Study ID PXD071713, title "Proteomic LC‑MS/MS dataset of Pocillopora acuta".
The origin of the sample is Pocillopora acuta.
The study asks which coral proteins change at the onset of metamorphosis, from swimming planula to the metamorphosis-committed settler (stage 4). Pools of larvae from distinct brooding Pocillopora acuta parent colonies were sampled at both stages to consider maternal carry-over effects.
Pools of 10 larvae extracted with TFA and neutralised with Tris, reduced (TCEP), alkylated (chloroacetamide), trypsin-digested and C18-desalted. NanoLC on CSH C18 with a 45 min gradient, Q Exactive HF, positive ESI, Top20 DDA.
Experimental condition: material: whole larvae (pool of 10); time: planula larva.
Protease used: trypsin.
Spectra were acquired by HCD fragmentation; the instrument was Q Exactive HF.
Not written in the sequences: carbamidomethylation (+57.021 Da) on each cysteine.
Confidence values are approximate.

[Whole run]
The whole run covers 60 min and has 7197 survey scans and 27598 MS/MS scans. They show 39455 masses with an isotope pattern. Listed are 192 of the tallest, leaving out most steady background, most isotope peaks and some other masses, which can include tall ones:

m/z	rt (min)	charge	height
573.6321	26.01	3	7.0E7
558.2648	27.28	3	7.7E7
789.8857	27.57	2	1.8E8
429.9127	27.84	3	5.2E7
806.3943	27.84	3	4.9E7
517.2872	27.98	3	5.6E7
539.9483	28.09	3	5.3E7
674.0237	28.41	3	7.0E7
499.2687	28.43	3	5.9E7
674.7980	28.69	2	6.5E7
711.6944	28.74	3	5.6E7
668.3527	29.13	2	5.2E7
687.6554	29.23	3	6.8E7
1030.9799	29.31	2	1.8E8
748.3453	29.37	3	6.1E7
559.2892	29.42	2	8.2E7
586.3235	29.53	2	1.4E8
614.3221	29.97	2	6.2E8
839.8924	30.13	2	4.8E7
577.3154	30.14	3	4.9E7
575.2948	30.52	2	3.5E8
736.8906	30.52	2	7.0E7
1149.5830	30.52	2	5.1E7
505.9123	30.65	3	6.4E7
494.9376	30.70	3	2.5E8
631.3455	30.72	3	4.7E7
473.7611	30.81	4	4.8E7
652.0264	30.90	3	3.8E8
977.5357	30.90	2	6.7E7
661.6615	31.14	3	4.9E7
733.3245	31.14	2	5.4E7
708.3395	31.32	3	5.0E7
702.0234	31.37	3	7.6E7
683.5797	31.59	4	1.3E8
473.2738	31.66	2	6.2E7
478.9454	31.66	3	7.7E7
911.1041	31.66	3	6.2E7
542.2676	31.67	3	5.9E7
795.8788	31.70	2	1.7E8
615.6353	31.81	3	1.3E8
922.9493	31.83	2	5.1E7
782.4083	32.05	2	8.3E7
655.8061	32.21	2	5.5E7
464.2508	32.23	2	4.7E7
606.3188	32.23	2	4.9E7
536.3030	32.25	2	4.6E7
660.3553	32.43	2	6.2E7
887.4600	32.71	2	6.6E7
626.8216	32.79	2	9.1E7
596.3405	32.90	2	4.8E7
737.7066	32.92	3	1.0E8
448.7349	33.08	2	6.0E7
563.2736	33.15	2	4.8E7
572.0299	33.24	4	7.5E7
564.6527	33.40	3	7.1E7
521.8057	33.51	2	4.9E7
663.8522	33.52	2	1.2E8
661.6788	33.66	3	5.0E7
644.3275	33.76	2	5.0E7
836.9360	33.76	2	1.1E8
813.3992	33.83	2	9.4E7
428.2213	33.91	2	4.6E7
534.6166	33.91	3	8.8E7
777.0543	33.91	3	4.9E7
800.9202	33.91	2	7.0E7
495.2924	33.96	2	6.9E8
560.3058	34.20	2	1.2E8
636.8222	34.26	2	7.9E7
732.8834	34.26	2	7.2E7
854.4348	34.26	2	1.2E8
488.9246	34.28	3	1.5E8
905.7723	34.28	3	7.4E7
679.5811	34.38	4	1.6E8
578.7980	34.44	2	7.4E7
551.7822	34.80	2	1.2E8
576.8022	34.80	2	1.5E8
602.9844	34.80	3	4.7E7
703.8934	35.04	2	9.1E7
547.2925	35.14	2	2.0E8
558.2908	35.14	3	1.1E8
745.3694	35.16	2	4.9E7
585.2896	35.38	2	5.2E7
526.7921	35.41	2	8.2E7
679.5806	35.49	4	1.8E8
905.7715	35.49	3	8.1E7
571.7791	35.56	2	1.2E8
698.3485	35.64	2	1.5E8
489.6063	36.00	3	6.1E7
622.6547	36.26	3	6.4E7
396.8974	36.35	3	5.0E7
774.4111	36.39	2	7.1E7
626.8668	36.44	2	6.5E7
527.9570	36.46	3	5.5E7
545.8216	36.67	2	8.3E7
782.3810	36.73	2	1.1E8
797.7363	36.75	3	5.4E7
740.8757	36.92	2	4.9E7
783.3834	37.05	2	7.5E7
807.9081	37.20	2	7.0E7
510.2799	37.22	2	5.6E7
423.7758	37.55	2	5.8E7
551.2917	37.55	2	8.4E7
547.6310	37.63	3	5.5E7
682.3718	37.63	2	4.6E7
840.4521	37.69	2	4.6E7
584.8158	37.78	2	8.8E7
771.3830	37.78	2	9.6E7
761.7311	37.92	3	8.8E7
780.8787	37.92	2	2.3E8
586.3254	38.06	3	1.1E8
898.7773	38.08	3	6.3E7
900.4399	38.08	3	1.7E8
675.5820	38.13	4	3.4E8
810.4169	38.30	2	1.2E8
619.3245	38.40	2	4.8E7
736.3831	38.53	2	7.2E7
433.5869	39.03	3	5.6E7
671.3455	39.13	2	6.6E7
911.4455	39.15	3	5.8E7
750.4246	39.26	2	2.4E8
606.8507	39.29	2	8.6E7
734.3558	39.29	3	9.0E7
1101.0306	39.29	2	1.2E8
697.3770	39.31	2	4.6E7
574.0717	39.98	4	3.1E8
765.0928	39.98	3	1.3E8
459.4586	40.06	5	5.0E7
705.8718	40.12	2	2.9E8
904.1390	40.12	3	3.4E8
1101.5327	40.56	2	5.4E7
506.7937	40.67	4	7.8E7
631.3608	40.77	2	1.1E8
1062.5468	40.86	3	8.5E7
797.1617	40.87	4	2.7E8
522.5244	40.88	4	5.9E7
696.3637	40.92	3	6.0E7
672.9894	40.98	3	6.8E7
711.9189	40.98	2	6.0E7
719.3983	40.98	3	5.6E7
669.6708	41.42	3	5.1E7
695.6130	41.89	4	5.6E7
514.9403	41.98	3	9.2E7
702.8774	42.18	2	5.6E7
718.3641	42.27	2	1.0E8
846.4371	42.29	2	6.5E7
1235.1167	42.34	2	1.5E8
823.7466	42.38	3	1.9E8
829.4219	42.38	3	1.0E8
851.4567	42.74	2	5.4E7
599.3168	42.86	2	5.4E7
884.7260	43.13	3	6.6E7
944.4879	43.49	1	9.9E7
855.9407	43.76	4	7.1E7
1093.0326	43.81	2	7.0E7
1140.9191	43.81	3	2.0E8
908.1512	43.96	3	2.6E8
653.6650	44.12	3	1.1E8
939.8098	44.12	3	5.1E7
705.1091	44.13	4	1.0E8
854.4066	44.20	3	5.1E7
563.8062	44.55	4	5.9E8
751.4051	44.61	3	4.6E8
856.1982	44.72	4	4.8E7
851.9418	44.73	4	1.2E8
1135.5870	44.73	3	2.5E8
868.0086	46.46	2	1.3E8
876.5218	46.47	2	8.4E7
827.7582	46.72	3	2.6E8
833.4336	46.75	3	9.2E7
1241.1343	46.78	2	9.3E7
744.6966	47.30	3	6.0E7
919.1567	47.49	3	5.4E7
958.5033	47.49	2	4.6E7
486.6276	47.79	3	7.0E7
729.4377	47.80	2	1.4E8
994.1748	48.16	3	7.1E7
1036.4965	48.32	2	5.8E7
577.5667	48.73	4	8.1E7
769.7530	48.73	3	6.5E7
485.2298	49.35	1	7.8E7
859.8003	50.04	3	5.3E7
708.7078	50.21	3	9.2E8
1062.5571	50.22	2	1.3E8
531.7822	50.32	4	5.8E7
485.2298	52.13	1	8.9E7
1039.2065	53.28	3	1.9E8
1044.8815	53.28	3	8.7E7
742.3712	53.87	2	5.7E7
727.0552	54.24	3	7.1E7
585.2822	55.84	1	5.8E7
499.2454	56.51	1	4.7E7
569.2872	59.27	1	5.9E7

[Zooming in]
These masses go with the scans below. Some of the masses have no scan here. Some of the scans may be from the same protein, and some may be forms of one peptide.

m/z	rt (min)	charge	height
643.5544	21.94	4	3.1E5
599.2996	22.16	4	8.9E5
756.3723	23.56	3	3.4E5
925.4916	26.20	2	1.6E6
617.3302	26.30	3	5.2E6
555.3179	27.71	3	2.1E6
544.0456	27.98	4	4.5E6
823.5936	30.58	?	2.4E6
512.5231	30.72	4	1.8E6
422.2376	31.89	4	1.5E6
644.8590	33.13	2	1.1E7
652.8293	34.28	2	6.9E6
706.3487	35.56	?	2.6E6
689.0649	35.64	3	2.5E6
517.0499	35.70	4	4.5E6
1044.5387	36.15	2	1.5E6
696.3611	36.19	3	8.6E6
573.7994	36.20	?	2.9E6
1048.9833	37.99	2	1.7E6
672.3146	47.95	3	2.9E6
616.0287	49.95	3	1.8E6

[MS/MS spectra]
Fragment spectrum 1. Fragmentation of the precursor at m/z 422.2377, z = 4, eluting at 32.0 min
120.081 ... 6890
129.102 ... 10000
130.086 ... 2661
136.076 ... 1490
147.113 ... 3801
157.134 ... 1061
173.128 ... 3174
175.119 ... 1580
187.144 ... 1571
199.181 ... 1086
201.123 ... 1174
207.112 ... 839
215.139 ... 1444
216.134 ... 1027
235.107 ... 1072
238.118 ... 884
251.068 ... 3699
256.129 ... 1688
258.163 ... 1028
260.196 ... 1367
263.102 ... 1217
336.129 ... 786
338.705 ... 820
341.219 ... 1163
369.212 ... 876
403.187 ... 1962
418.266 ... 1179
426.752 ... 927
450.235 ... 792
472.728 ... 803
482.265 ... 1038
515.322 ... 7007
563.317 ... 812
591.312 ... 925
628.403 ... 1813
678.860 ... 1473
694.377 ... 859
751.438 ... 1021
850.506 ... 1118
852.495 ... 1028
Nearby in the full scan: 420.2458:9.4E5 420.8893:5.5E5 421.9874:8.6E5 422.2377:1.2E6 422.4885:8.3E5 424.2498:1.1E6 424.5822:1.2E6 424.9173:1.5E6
Identified fragments: [(129.10, "y1-18"), (515.32, "y5"), (120.08, "F immonium"), (147.11, "y1"), (173.13, "a2"), (130.09, "y1-17"), (628.40, "y6"), (256.13, "int(PSA)"), (678.86, "y12(2+)"), (260.20, "y2"), (263.10, "int(DF)"), (418.27, "y4"), (201.12, "b2"), (235.11, "int(DF-28)"), (482.27, "y9-18(2+)"), (258.16, "y5(2+)"), (852.50, "y8"), (216.13, "int(SK)"), (426.75, "y8(2+)"), (591.31, "b5"), (238.12, "int(PSA-18)"), (369.21, "int(LPSA)"), (563.32, "a5")]
Assignment: LSKDFLESHLPSALK as its M+1 isotope
Match probability: 99%
Close rivals: none
Protein: GST N-terminal domain-containing protein (pdam_00021222, A0A3M6TQF1, Pocillopora damicornis)

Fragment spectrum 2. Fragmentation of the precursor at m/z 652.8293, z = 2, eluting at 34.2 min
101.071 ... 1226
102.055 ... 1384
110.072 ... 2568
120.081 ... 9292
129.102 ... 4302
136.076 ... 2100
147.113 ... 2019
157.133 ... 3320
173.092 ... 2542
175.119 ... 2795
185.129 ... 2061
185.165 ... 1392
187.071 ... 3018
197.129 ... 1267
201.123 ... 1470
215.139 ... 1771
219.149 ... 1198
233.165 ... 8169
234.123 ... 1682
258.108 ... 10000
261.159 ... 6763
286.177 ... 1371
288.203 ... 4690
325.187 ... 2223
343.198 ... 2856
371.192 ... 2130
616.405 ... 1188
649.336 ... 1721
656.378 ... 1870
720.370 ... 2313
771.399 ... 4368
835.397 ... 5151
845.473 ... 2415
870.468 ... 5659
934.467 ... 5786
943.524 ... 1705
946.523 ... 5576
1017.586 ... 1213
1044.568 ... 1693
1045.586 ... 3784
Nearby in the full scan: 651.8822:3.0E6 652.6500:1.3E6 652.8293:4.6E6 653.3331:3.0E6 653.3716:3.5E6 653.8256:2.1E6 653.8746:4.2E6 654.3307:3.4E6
Identified fragments: [(258.11, "b3"), (934.47, "y8"), (870.47, "y8-64"), (835.40, "y7"), (288.20, "y2"), (771.40, "y7-64"), (187.07, "b2"), (343.20, "a4"), (175.12, "y1"), (720.37, "y6"), (371.19, "b4"), (649.34, "y5")]
Assignment: ADAIVDAVM[+15.9949]DIR
Match probability: 99%
Close rivals: none
Protein: GST N-terminal domain-containing protein (pdam_00021222, A0A3M6TQF1, Pocillopora damicornis)
Probable second peptide in the scan: LFVTNDAATIIK, 2+, precursor 653.37. Ions: y1 147.11, b2 261.16, y6 616.41, y8 845.47, y9 946.52, y10 1045.59

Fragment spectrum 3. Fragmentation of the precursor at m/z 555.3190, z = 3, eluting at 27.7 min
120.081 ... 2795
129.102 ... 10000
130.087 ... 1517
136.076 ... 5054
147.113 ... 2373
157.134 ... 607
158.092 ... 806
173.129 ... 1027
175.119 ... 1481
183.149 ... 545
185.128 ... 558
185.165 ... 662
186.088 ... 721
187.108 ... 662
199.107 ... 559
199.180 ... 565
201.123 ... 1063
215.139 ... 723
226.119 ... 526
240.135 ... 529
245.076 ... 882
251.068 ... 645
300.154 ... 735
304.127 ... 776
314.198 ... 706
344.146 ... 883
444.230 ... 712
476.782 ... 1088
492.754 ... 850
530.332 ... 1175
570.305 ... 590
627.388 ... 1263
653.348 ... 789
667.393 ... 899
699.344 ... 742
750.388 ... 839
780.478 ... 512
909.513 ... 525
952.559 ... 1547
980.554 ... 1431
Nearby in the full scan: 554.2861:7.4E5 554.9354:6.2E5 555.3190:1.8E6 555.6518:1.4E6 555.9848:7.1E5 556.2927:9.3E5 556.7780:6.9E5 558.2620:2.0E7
Identified fragments: [(129.10, "y1-18"), (147.11, "y1"), (130.09, "y1-17"), (980.55, "y9"), (530.33, "y5"), (667.39, "y6"), (653.35, "b12(2+)"), (909.51, "y8"), (780.48, "y7")]
Assignment: VKEDVIAELHGNVIK
Match probability: 99%
Close rivals: none
Protein: a variant or close relative of Annexin (PMEA_00013081, A0AAU9WXR4, Pocillopora meandrina)

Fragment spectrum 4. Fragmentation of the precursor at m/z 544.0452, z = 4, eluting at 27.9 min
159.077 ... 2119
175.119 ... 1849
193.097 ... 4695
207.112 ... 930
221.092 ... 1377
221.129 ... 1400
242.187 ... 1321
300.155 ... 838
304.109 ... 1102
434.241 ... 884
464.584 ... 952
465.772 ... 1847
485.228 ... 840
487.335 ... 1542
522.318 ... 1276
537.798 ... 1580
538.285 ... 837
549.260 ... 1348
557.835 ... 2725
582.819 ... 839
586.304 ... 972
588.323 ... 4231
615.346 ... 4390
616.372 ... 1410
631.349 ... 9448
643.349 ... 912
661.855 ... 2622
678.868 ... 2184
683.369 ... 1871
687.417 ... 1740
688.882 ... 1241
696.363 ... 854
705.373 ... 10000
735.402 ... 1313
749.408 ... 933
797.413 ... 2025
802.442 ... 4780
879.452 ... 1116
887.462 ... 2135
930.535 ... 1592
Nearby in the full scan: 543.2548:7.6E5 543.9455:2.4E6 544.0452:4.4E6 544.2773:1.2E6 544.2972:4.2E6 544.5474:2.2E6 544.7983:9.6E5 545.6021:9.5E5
Identified fragments: [(802.44, "y7"), (615.35, "y11(2+)"), (557.84, "y10(2+)"), (887.46, "y16(2+)"), (159.08, "b2"), (797.41, "b8"), (683.37, "b7"), (465.77, "y8(2+)"), (687.42, "y6"), (930.54, "y8"), (487.34, "y4"), (616.37, "y5"), (522.32, "y9(2+)"), (688.88, "y12(2+)"), (879.45, "b17(2+)"), (300.16, "int(DAL)")]
Assignment: GTLKPADNFDALKDAEALRK
Match probability: 99%
Close rivals: none
Protein: Annexin (PMEA_00013081, A0AAU9WXR4, Pocillopora meandrina)

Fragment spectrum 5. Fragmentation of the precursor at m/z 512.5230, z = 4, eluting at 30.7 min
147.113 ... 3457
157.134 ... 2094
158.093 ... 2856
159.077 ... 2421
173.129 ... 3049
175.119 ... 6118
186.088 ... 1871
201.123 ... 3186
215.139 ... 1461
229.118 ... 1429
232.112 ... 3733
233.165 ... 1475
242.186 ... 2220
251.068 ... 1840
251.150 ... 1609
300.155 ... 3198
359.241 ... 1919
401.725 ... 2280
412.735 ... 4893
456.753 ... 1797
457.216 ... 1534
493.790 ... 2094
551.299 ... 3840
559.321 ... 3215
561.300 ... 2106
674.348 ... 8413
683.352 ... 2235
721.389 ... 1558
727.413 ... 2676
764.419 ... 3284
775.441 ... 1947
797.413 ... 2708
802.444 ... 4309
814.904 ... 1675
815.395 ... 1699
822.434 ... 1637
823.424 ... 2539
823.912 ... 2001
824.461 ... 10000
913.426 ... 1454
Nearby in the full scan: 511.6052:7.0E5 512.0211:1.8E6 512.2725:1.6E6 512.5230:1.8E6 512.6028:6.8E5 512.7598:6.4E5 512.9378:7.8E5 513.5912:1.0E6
Identified fragments: [(674.35, "y6"), (175.12, "y1"), (802.44, "y7"), (551.30, "y10(2+)"), (559.32, "y5"), (300.16, "int(DAL)"), (158.09, "y1-17"), (797.41, "b8"), (159.08, "b2"), (401.73, "y7(2+)"), (493.79, "y9(2+)"), (359.24, "y3"), (814.90, "y15-17(2+)")]
Assignment: GTLKPADNFDALKDAEALR as its M+2 isotope
Match probability: 98%
Close rivals: none
Protein: Annexin (PMEA_00013081, A0AAU9WXR4, Pocillopora meandrina)

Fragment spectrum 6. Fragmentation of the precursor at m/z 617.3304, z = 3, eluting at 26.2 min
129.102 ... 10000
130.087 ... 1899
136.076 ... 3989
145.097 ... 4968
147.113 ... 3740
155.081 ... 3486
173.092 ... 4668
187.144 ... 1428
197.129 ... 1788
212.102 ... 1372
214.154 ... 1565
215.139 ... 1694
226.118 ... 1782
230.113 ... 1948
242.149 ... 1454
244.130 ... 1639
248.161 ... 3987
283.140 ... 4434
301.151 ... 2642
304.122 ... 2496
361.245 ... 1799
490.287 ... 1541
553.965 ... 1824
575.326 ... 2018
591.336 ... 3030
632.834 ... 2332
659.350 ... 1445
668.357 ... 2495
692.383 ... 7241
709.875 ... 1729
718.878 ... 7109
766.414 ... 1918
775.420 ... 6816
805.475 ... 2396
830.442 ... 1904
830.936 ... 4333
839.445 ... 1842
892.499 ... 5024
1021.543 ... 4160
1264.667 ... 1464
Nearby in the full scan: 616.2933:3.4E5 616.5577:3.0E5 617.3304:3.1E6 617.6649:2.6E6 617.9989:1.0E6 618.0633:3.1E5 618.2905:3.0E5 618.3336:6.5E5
Identified fragments: [(129.10, "y1-18"), (692.38, "y6"), (718.88, "y13(2+)"), (775.42, "y14(2+)"), (892.50, "y8"), (145.10, "a2"), (173.09, "b2"), (283.14, "b3-18"), (830.94, "y15-17(2+)"), (1021.54, "y9"), (248.16, "y2"), (147.11, "y1"), (155.08, "b2-18"), (591.34, "y5"), (301.15, "b3"), (668.36, "y12(2+)"), (805.48, "y7"), (632.83, "y11(2+)"), (575.33, "y10(2+)"), (230.11, "int(TQ)"), (766.41, "y14-18(2+)"), (830.44, "y15-18(2+)"), (130.09, "y1-17"), (839.45, "y15(2+)"), (361.25, "y3"), (197.13, "int(LT-18)"), (709.88, "y13-18(2+)"), (215.14, "int(LT)"), (244.13, "int(DK)"), (214.15, "int(QL-28)"), (490.29, "y4"), (1264.67, "y11"), (242.15, "int(QL)"), (659.35, "y12-18(2+)"), (187.14, "int(LT-28)"), (212.10, "int(TQ-18)")]
Assignment: ATQLTADKESLTTELTK
Match probability: 99%
Close rivals: none
Protein: Annexin (PMEA_00013081, A0AAU9WXR4, Pocillopora meandrina)

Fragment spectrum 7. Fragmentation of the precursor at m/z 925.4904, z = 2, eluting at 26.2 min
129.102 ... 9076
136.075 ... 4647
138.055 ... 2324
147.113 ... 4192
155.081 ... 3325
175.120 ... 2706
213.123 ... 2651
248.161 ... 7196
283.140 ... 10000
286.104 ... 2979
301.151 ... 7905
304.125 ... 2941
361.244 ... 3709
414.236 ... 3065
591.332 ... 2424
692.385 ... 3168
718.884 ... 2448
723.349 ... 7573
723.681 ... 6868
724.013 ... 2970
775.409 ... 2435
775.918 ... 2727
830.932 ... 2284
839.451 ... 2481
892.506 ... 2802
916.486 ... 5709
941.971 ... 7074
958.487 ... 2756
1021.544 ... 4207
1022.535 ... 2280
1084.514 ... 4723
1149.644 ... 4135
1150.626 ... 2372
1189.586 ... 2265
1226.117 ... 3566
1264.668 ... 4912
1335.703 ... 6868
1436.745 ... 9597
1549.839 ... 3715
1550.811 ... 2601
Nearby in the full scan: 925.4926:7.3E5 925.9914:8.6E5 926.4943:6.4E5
Same neutral mass as scan 6, at another charge and at about the same time. Recurring here: that scan's y5, y6, y8, y9, y11, y13(2+), y14(2+) and y15(2+).
Identified fragments: [(283.14, "b3-18"), (1436.75, "y13"), (129.10, "y1-18"), (301.15, "b3"), (248.16, "y2"), (1335.70, "y12"), (916.49, "parent-18(2+)"), (1264.67, "y11"), (1021.54, "y9"), (147.11, "y1"), (1149.64, "y10"), (1549.84, "y14"), (361.24, "y3"), (155.08, "b2-18"), (692.39, "y6"), (414.24, "b4"), (892.51, "y8"), (958.49, "b9"), (839.45, "y15(2+)"), (718.88, "y13(2+)"), (775.41, "y14(2+)"), (591.33, "y5"), (830.93, "y15-17(2+)")]
Assignment: ATQLTADKESLTTELTK
Match probability: 99%
Close rivals: none
Protein: Annexin (PMEA_00013081, A0AAU9WXR4, Pocillopora meandrina)

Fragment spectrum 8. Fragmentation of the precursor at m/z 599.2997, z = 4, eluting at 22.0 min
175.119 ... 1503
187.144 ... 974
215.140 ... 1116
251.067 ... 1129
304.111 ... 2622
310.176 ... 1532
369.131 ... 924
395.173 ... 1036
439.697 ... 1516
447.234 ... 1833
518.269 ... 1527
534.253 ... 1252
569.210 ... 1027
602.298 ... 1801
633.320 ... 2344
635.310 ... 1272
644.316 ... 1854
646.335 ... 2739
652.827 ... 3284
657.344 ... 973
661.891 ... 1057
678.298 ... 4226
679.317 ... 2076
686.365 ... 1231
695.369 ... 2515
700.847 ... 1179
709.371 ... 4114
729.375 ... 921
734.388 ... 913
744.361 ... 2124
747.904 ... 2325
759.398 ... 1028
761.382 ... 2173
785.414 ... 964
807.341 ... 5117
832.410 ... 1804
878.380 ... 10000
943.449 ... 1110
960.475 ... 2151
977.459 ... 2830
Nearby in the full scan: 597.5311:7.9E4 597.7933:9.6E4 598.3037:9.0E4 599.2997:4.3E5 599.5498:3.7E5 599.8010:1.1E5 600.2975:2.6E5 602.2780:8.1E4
Identified fragments: [(878.38, "y7"), (807.34, "y6"), (678.30, "y5"), (709.37, "b12(2+)"), (652.83, "b11(2+)"), (977.46, "y8"), (633.32, "b5"), (761.38, "b6"), (960.48, "b8"), (744.36, "b6-17"), (644.32, "b11-17(2+)"), (447.23, "y3"), (832.41, "b7"), (602.30, "b10(2+)"), (310.18, "y2"), (518.27, "y4"), (439.70, "y7(2+)"), (534.25, "b4"), (700.85, "b12-17(2+)"), (215.14, "int(TL)"), (943.45, "b8-17"), (395.17, "y6-18(2+)"), (187.14, "int(TL-28)"), (785.41, "b14-18(2+)"), (369.13, "int(CAH)")]
Assignment: KFEEVQAQKDTLVAECAHYK
Match probability: 99%
Close rivals: none
Protein: Annexin (PMEA_00013081, A0AAU9WXR4, Pocillopora meandrina)

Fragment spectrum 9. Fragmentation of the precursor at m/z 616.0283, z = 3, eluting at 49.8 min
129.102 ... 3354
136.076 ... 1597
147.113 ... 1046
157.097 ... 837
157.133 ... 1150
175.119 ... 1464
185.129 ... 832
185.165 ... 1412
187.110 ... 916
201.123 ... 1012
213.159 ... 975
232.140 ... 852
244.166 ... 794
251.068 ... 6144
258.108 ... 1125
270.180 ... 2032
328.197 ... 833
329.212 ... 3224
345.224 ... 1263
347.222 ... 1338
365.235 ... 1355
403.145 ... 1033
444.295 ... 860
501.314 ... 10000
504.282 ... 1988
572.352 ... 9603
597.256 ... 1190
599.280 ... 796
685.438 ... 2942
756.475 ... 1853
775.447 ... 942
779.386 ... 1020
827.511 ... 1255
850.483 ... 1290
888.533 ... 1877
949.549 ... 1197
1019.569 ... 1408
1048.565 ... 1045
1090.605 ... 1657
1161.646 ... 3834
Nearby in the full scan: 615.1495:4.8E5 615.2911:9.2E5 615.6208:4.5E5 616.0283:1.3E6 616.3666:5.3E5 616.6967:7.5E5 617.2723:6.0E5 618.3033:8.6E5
Identified fragments: [(501.31, "y5"), (572.35, "y6"), (1161.65, "b12"), (129.10, "a2"), (685.44, "y7"), (270.18, "b3"), (888.53, "b9"), (756.48, "y8"), (1090.61, "b11"), (175.12, "y1"), (185.17, "int(VI-28)"), (1019.57, "b10"), (345.22, "y3"), (827.51, "y9"), (157.13, "int(AL-28)"), (213.16, "int(VI)"), (775.45, "b8"), (444.30, "y4"), (232.14, "y2"), (157.10, "b2"), (328.20, "y3-17"), (185.13, "int(AL)")]
Assignment: GVIIPHSALMAAIAGVIGR
Match probability: 99%
Close rivals: none
Protein: long-chain-fatty-acid--CoA ligase (pdam_00007999, A0A3M6U5A2, Pocillopora damicornis)

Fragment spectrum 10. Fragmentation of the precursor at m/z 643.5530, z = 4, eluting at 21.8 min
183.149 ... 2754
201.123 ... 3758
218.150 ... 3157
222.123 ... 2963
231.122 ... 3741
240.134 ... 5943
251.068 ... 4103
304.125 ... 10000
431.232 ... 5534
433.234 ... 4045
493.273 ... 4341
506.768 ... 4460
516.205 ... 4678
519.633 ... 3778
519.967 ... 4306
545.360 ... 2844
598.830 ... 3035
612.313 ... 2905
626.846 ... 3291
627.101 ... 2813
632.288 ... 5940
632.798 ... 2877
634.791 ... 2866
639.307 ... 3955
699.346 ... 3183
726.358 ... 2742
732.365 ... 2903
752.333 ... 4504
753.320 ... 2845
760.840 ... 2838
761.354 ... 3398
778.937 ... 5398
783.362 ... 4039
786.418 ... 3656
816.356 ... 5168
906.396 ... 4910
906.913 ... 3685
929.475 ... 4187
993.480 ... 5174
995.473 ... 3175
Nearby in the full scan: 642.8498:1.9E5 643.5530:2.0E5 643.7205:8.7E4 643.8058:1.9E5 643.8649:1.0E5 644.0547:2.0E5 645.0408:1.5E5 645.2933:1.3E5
Identified fragments: [(240.13, "b2-18"), (632.29, "y11(2+)"), (816.36, "y14-17(2+)"), (906.40, "y15(2+)"), (752.33, "y13-17(2+)"), (493.27, "y4"), (201.12, "y2-17"), (995.47, "y9"), (218.15, "y2"), (760.84, "y13(2+)")]
Assignment: EKQFLNYQQEHMGSKDDFQAK
Match probability: 90%
Close rivals: none
Protein: V-type proton ATPase subunit G (pdam_00020961, A0A3M6TYZ4, Pocillopora damicornis)

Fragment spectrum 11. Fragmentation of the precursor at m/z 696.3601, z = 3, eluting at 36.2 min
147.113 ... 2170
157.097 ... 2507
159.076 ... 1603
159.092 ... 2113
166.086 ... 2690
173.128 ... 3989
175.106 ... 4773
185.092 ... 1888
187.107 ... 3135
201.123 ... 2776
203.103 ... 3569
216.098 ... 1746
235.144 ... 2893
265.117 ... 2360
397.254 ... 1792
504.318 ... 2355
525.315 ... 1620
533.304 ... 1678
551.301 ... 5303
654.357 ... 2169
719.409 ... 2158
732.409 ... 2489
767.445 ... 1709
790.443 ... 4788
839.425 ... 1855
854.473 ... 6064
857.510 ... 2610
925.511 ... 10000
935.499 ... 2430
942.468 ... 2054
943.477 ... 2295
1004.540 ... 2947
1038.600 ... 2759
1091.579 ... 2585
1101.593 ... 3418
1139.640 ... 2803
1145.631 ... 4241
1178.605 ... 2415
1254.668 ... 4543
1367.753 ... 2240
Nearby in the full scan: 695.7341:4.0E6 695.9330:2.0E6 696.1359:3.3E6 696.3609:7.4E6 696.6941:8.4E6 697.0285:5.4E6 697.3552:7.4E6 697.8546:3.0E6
Identified fragments: [(925.51, "y8"), (854.47, "y7"), (175.11, "a2"), (1254.67, "y11"), (173.13, "int(SL-28)"), (203.10, "b2"), (1139.64, "y10"), (201.12, "int(SL)"), (1038.60, "y9"), (1367.75, "y12"), (147.11, "y1"), (654.36, "y5"), (185.09, "b2-18"), (397.25, "y3"), (216.10, "int(SQ)"), (767.45, "y6"), (525.32, "y4"), (159.08, "int(TG)")]
Assignment: TTGSASSQLDTIASLEQHLK
Match probability: 99%
Close rivals: none
Protein: Annexin (PMEA_00013081, A0AAU9WXR4, Pocillopora meandrina)

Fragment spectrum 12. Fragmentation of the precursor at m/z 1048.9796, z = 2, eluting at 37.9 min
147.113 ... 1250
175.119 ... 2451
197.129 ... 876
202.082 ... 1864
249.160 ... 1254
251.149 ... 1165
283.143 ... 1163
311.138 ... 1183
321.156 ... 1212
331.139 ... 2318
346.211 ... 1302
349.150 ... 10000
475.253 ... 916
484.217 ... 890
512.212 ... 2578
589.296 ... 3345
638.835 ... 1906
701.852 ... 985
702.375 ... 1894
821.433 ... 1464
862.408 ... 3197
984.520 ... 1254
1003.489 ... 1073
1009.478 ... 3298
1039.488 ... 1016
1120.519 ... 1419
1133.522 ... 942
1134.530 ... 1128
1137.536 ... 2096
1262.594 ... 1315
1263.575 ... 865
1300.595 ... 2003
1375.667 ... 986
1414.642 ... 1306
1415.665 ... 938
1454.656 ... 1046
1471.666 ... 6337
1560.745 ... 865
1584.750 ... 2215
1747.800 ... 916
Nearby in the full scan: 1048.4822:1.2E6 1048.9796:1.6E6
Identified fragments: [(349.15, "b3"), (1471.67, "y12"), (589.30, "y5"), (1009.48, "y8"), (862.41, "y7"), (512.21, "b4"), (331.14, "b3-18"), (1584.75, "y13"), (1137.54, "y9"), (1300.60, "y10"), (702.38, "y6"), (202.08, "b2"), (1120.52, "y9-17"), (1414.64, "y11"), (346.21, "y3"), (147.11, "y1"), (321.16, "a3"), (311.14, "int(FY)"), (283.14, "int(FY-28)"), (1454.66, "y12-17"), (1039.49, "parent-18(2+)"), (475.25, "y4"), (1747.80, "y14"), (484.22, "a4")]
Assignment: NSFYIGNYQFCINEAQK as its M+1 isotope
Match probability: 99%
Close rivals: none
Protein: Coatomer subunit epsilon (pdam_00007552, A0A3M6V574, Pocillopora damicornis)

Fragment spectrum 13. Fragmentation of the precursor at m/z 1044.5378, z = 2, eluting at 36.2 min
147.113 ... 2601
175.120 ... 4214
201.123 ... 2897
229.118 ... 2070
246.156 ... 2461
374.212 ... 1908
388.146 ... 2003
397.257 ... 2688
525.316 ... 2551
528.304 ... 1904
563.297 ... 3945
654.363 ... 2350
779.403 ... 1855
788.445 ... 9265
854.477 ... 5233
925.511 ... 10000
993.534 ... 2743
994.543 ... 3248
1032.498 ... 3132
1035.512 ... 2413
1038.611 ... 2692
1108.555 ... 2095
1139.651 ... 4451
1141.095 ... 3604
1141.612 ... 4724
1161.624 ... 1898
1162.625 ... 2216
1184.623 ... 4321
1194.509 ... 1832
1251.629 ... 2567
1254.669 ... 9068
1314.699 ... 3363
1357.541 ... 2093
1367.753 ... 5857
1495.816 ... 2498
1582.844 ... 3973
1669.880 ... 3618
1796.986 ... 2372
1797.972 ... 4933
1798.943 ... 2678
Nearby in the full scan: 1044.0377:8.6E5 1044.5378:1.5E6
Identified fragments: [(925.51, "y8"), (1254.67, "y11"), (1367.75, "y12"), (854.48, "y7"), (1139.65, "y10"), (1582.84, "y14"), (1669.88, "y15"), (201.12, "int(SL)"), (1038.61, "y9"), (397.26, "y3"), (147.11, "y1"), (525.32, "y4"), (1495.82, "y13"), (1035.51, "parent-17(2+)"), (654.36, "y5"), (229.12, "int(LD)")]
Assignment: TTGSASSQLDTIASLEQHLK as its M+1 isotope
Match probability: 99%
Close rivals: none
Protein: Annexin (PMEA_00013081, A0AAU9WXR4, Pocillopora meandrina)

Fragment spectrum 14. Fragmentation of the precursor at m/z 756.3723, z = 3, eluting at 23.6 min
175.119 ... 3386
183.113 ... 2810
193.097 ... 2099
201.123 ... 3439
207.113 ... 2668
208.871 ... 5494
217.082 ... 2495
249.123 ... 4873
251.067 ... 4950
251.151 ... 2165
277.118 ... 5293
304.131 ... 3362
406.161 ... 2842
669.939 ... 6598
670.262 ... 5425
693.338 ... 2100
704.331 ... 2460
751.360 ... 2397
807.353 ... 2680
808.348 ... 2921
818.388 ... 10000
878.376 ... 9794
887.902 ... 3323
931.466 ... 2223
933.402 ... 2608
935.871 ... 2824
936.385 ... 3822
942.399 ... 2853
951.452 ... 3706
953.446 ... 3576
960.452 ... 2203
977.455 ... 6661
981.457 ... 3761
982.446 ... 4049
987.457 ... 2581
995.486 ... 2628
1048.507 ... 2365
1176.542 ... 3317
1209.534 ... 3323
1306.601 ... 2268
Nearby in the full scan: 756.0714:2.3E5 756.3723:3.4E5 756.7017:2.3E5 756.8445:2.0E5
Identified fragments: [(878.38, "y7"), (977.46, "y8"), (277.12, "b2"), (249.12, "a2"), (1176.54, "b10"), (406.16, "b3"), (807.35, "y6"), (995.49, "y17(2+)"), (704.33, "b6"), (1306.60, "y11")]
Assignment: FEEVQAQKDTLVAECAHYK as its M+1 isotope
Match probability: 90%
Close rivals: none
Protein: Annexin (PMEA_00013081, A0AAU9WXR4, Pocillopora meandrina)

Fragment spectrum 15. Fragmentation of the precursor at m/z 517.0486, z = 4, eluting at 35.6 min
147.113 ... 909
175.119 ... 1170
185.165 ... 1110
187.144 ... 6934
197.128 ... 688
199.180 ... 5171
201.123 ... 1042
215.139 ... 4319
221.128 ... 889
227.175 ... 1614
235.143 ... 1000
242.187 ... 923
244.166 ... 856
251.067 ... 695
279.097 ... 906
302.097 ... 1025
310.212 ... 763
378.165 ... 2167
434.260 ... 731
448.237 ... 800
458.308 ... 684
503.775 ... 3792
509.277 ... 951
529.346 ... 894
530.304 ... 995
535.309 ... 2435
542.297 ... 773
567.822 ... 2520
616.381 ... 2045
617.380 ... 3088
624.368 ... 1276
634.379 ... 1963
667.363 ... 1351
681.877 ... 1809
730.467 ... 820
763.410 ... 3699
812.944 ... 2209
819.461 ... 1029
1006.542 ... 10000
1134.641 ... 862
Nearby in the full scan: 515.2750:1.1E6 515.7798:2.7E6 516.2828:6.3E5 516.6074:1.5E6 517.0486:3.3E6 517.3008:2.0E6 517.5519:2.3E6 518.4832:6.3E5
Identified fragments: [(1006.54, "y8"), (187.14, "int(LT-28)"), (199.18, "a2"), (215.14, "int(LT)"), (503.78, "y8(2+)"), (763.41, "y12(2+)"), (567.82, "y9(2+)"), (812.94, "y13(2+)"), (378.17, "int(VYD)"), (681.88, "y11(2+)"), (227.18, "b2"), (667.36, "y5"), (624.37, "y10(2+)"), (175.12, "y1"), (530.30, "y4"), (509.28, "y12(3+)"), (242.19, "int(IK)"), (279.10, "int(YD)"), (1134.64, "y9"), (542.30, "y13(3+)"), (310.21, "b3-18"), (197.13, "int(LT-18)")]
Assignment: LLTLVYDIKPELHQNLR
Match probability: 99%
Close rivals: none
Protein: V-type proton ATPase subunit G (pdam_00020961, A0A3M6TYZ4, Pocillopora damicornis)

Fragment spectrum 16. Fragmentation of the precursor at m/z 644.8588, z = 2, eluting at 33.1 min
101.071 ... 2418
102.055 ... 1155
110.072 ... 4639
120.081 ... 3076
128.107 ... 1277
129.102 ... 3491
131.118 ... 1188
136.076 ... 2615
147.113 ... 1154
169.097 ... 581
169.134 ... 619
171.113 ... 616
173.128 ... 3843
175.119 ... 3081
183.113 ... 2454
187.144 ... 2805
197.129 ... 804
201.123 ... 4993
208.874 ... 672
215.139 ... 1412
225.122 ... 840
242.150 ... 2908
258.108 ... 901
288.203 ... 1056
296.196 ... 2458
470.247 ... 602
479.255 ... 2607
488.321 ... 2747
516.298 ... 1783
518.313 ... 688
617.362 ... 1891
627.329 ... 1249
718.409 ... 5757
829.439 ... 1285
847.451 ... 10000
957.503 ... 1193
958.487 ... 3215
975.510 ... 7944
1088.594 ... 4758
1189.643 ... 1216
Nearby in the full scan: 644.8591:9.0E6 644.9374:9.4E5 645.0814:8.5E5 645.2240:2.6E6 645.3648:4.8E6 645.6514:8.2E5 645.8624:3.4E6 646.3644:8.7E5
Identified fragments: [(847.45, "y7"), (975.51, "y8"), (718.41, "y6"), (201.12, "b2"), (1088.59, "y9"), (173.13, "a2"), (958.49, "y8-17"), (175.12, "y1"), (242.15, "int(LQ)"), (187.14, "int(TL-28)"), (488.32, "y4"), (479.26, "y8-18(2+)"), (296.20, "b3-18"), (183.11, "b2-18"), (101.07, "Q immonium"), (617.36, "y5"), (215.14, "int(TL)"), (829.44, "y7-18"), (1189.64, "y10"), (957.50, "y8-18"), (102.06, "E immonium"), (288.20, "y2"), (258.11, "int(QE)"), (197.13, "int(TL-18)")]
Assignment: VTLQETESLLR
Match probability: 99%
Close rivals: none
Protein: Annexin (PMEA_00013081, A0AAU9WXR4, Pocillopora meandrina)

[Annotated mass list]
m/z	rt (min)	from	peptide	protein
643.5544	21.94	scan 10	EKQFLNYQQEHMGSKDDFQAK	V-type proton ATPase subunit G (A0A3M6TYZ4)
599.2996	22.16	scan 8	KFEEVQAQKDTLVAECAHYK	Annexin (A0AAU9WXR4)
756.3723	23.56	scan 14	FEEVQAQKDTLVAECAHYK as its M+1 isotope	Annexin (A0AAU9WXR4)
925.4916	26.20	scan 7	ATQLTADKESLTTELTK	Annexin (A0AAU9WXR4)
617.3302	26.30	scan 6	ATQLTADKESLTTELTK	Annexin (A0AAU9WXR4)
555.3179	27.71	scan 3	VKEDVIAELHGNVIK	a variant or close relative of Annexin (A0AAU9WXR4)
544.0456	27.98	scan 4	GTLKPADNFDALKDAEALRK	Annexin (A0AAU9WXR4)
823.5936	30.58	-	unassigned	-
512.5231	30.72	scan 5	GTLKPADNFDALKDAEALR as its M+2 isotope	Annexin (A0AAU9WXR4)
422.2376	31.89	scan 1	LSKDFLESHLPSALK as its M+1 isotope	GST N-terminal domain-containing protein (A0A3M6TQF1)
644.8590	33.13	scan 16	VTLQETESLLR	Annexin (A0AAU9WXR4)
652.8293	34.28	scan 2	ADAIVDAVM[+15.9949]DIR	GST N-terminal domain-containing protein (A0A3M6TQF1)
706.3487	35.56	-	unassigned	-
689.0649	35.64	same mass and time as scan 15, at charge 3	LLTLVYDIKPELHQNLR	V-type proton ATPase subunit G (A0A3M6TYZ4)
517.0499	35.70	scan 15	LLTLVYDIKPELHQNLR	V-type proton ATPase subunit G (A0A3M6TYZ4)
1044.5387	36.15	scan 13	TTGSASSQLDTIASLEQHLK as its M+1 isotope	Annexin (A0AAU9WXR4)
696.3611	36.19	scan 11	TTGSASSQLDTIASLEQHLK	Annexin (A0AAU9WXR4)
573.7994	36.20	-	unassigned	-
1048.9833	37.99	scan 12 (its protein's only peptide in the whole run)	NSFYIGNYQFCINEAQK as its M+1 isotope	Coatomer subunit epsilon (A0A3M6V574) (rests on one peptide)
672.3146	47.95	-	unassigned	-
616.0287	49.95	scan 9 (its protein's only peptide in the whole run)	GVIIPHSALMAAIAGVIGR	long-chain-fatty-acid--CoA ligase (A0A3M6U5A2) (rests on one peptide)

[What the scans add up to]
- Scans 1 and 2: 2 peptides of GST N-terminal domain-containing protein (pdam_00021222, A0A3M6TQF1, Pocillopora damicornis). These scans cover residues 99-110 and 128-142 of its 210 residues.
- Scans 3, 4, 5, 6, 7, 8, 11, 13, 14 and 16: 8 peptides of Annexin (PMEA_00013081, A0AAU9WXR4, Pocillopora meandrina) or of its close relatives.
- Scans 10 and 15: 2 peptides of V-type proton ATPase subunit G (pdam_00020961, A0A3M6TYZ4, Pocillopora damicornis). These scans cover residues 52-72 and 99-115 of its 116 residues.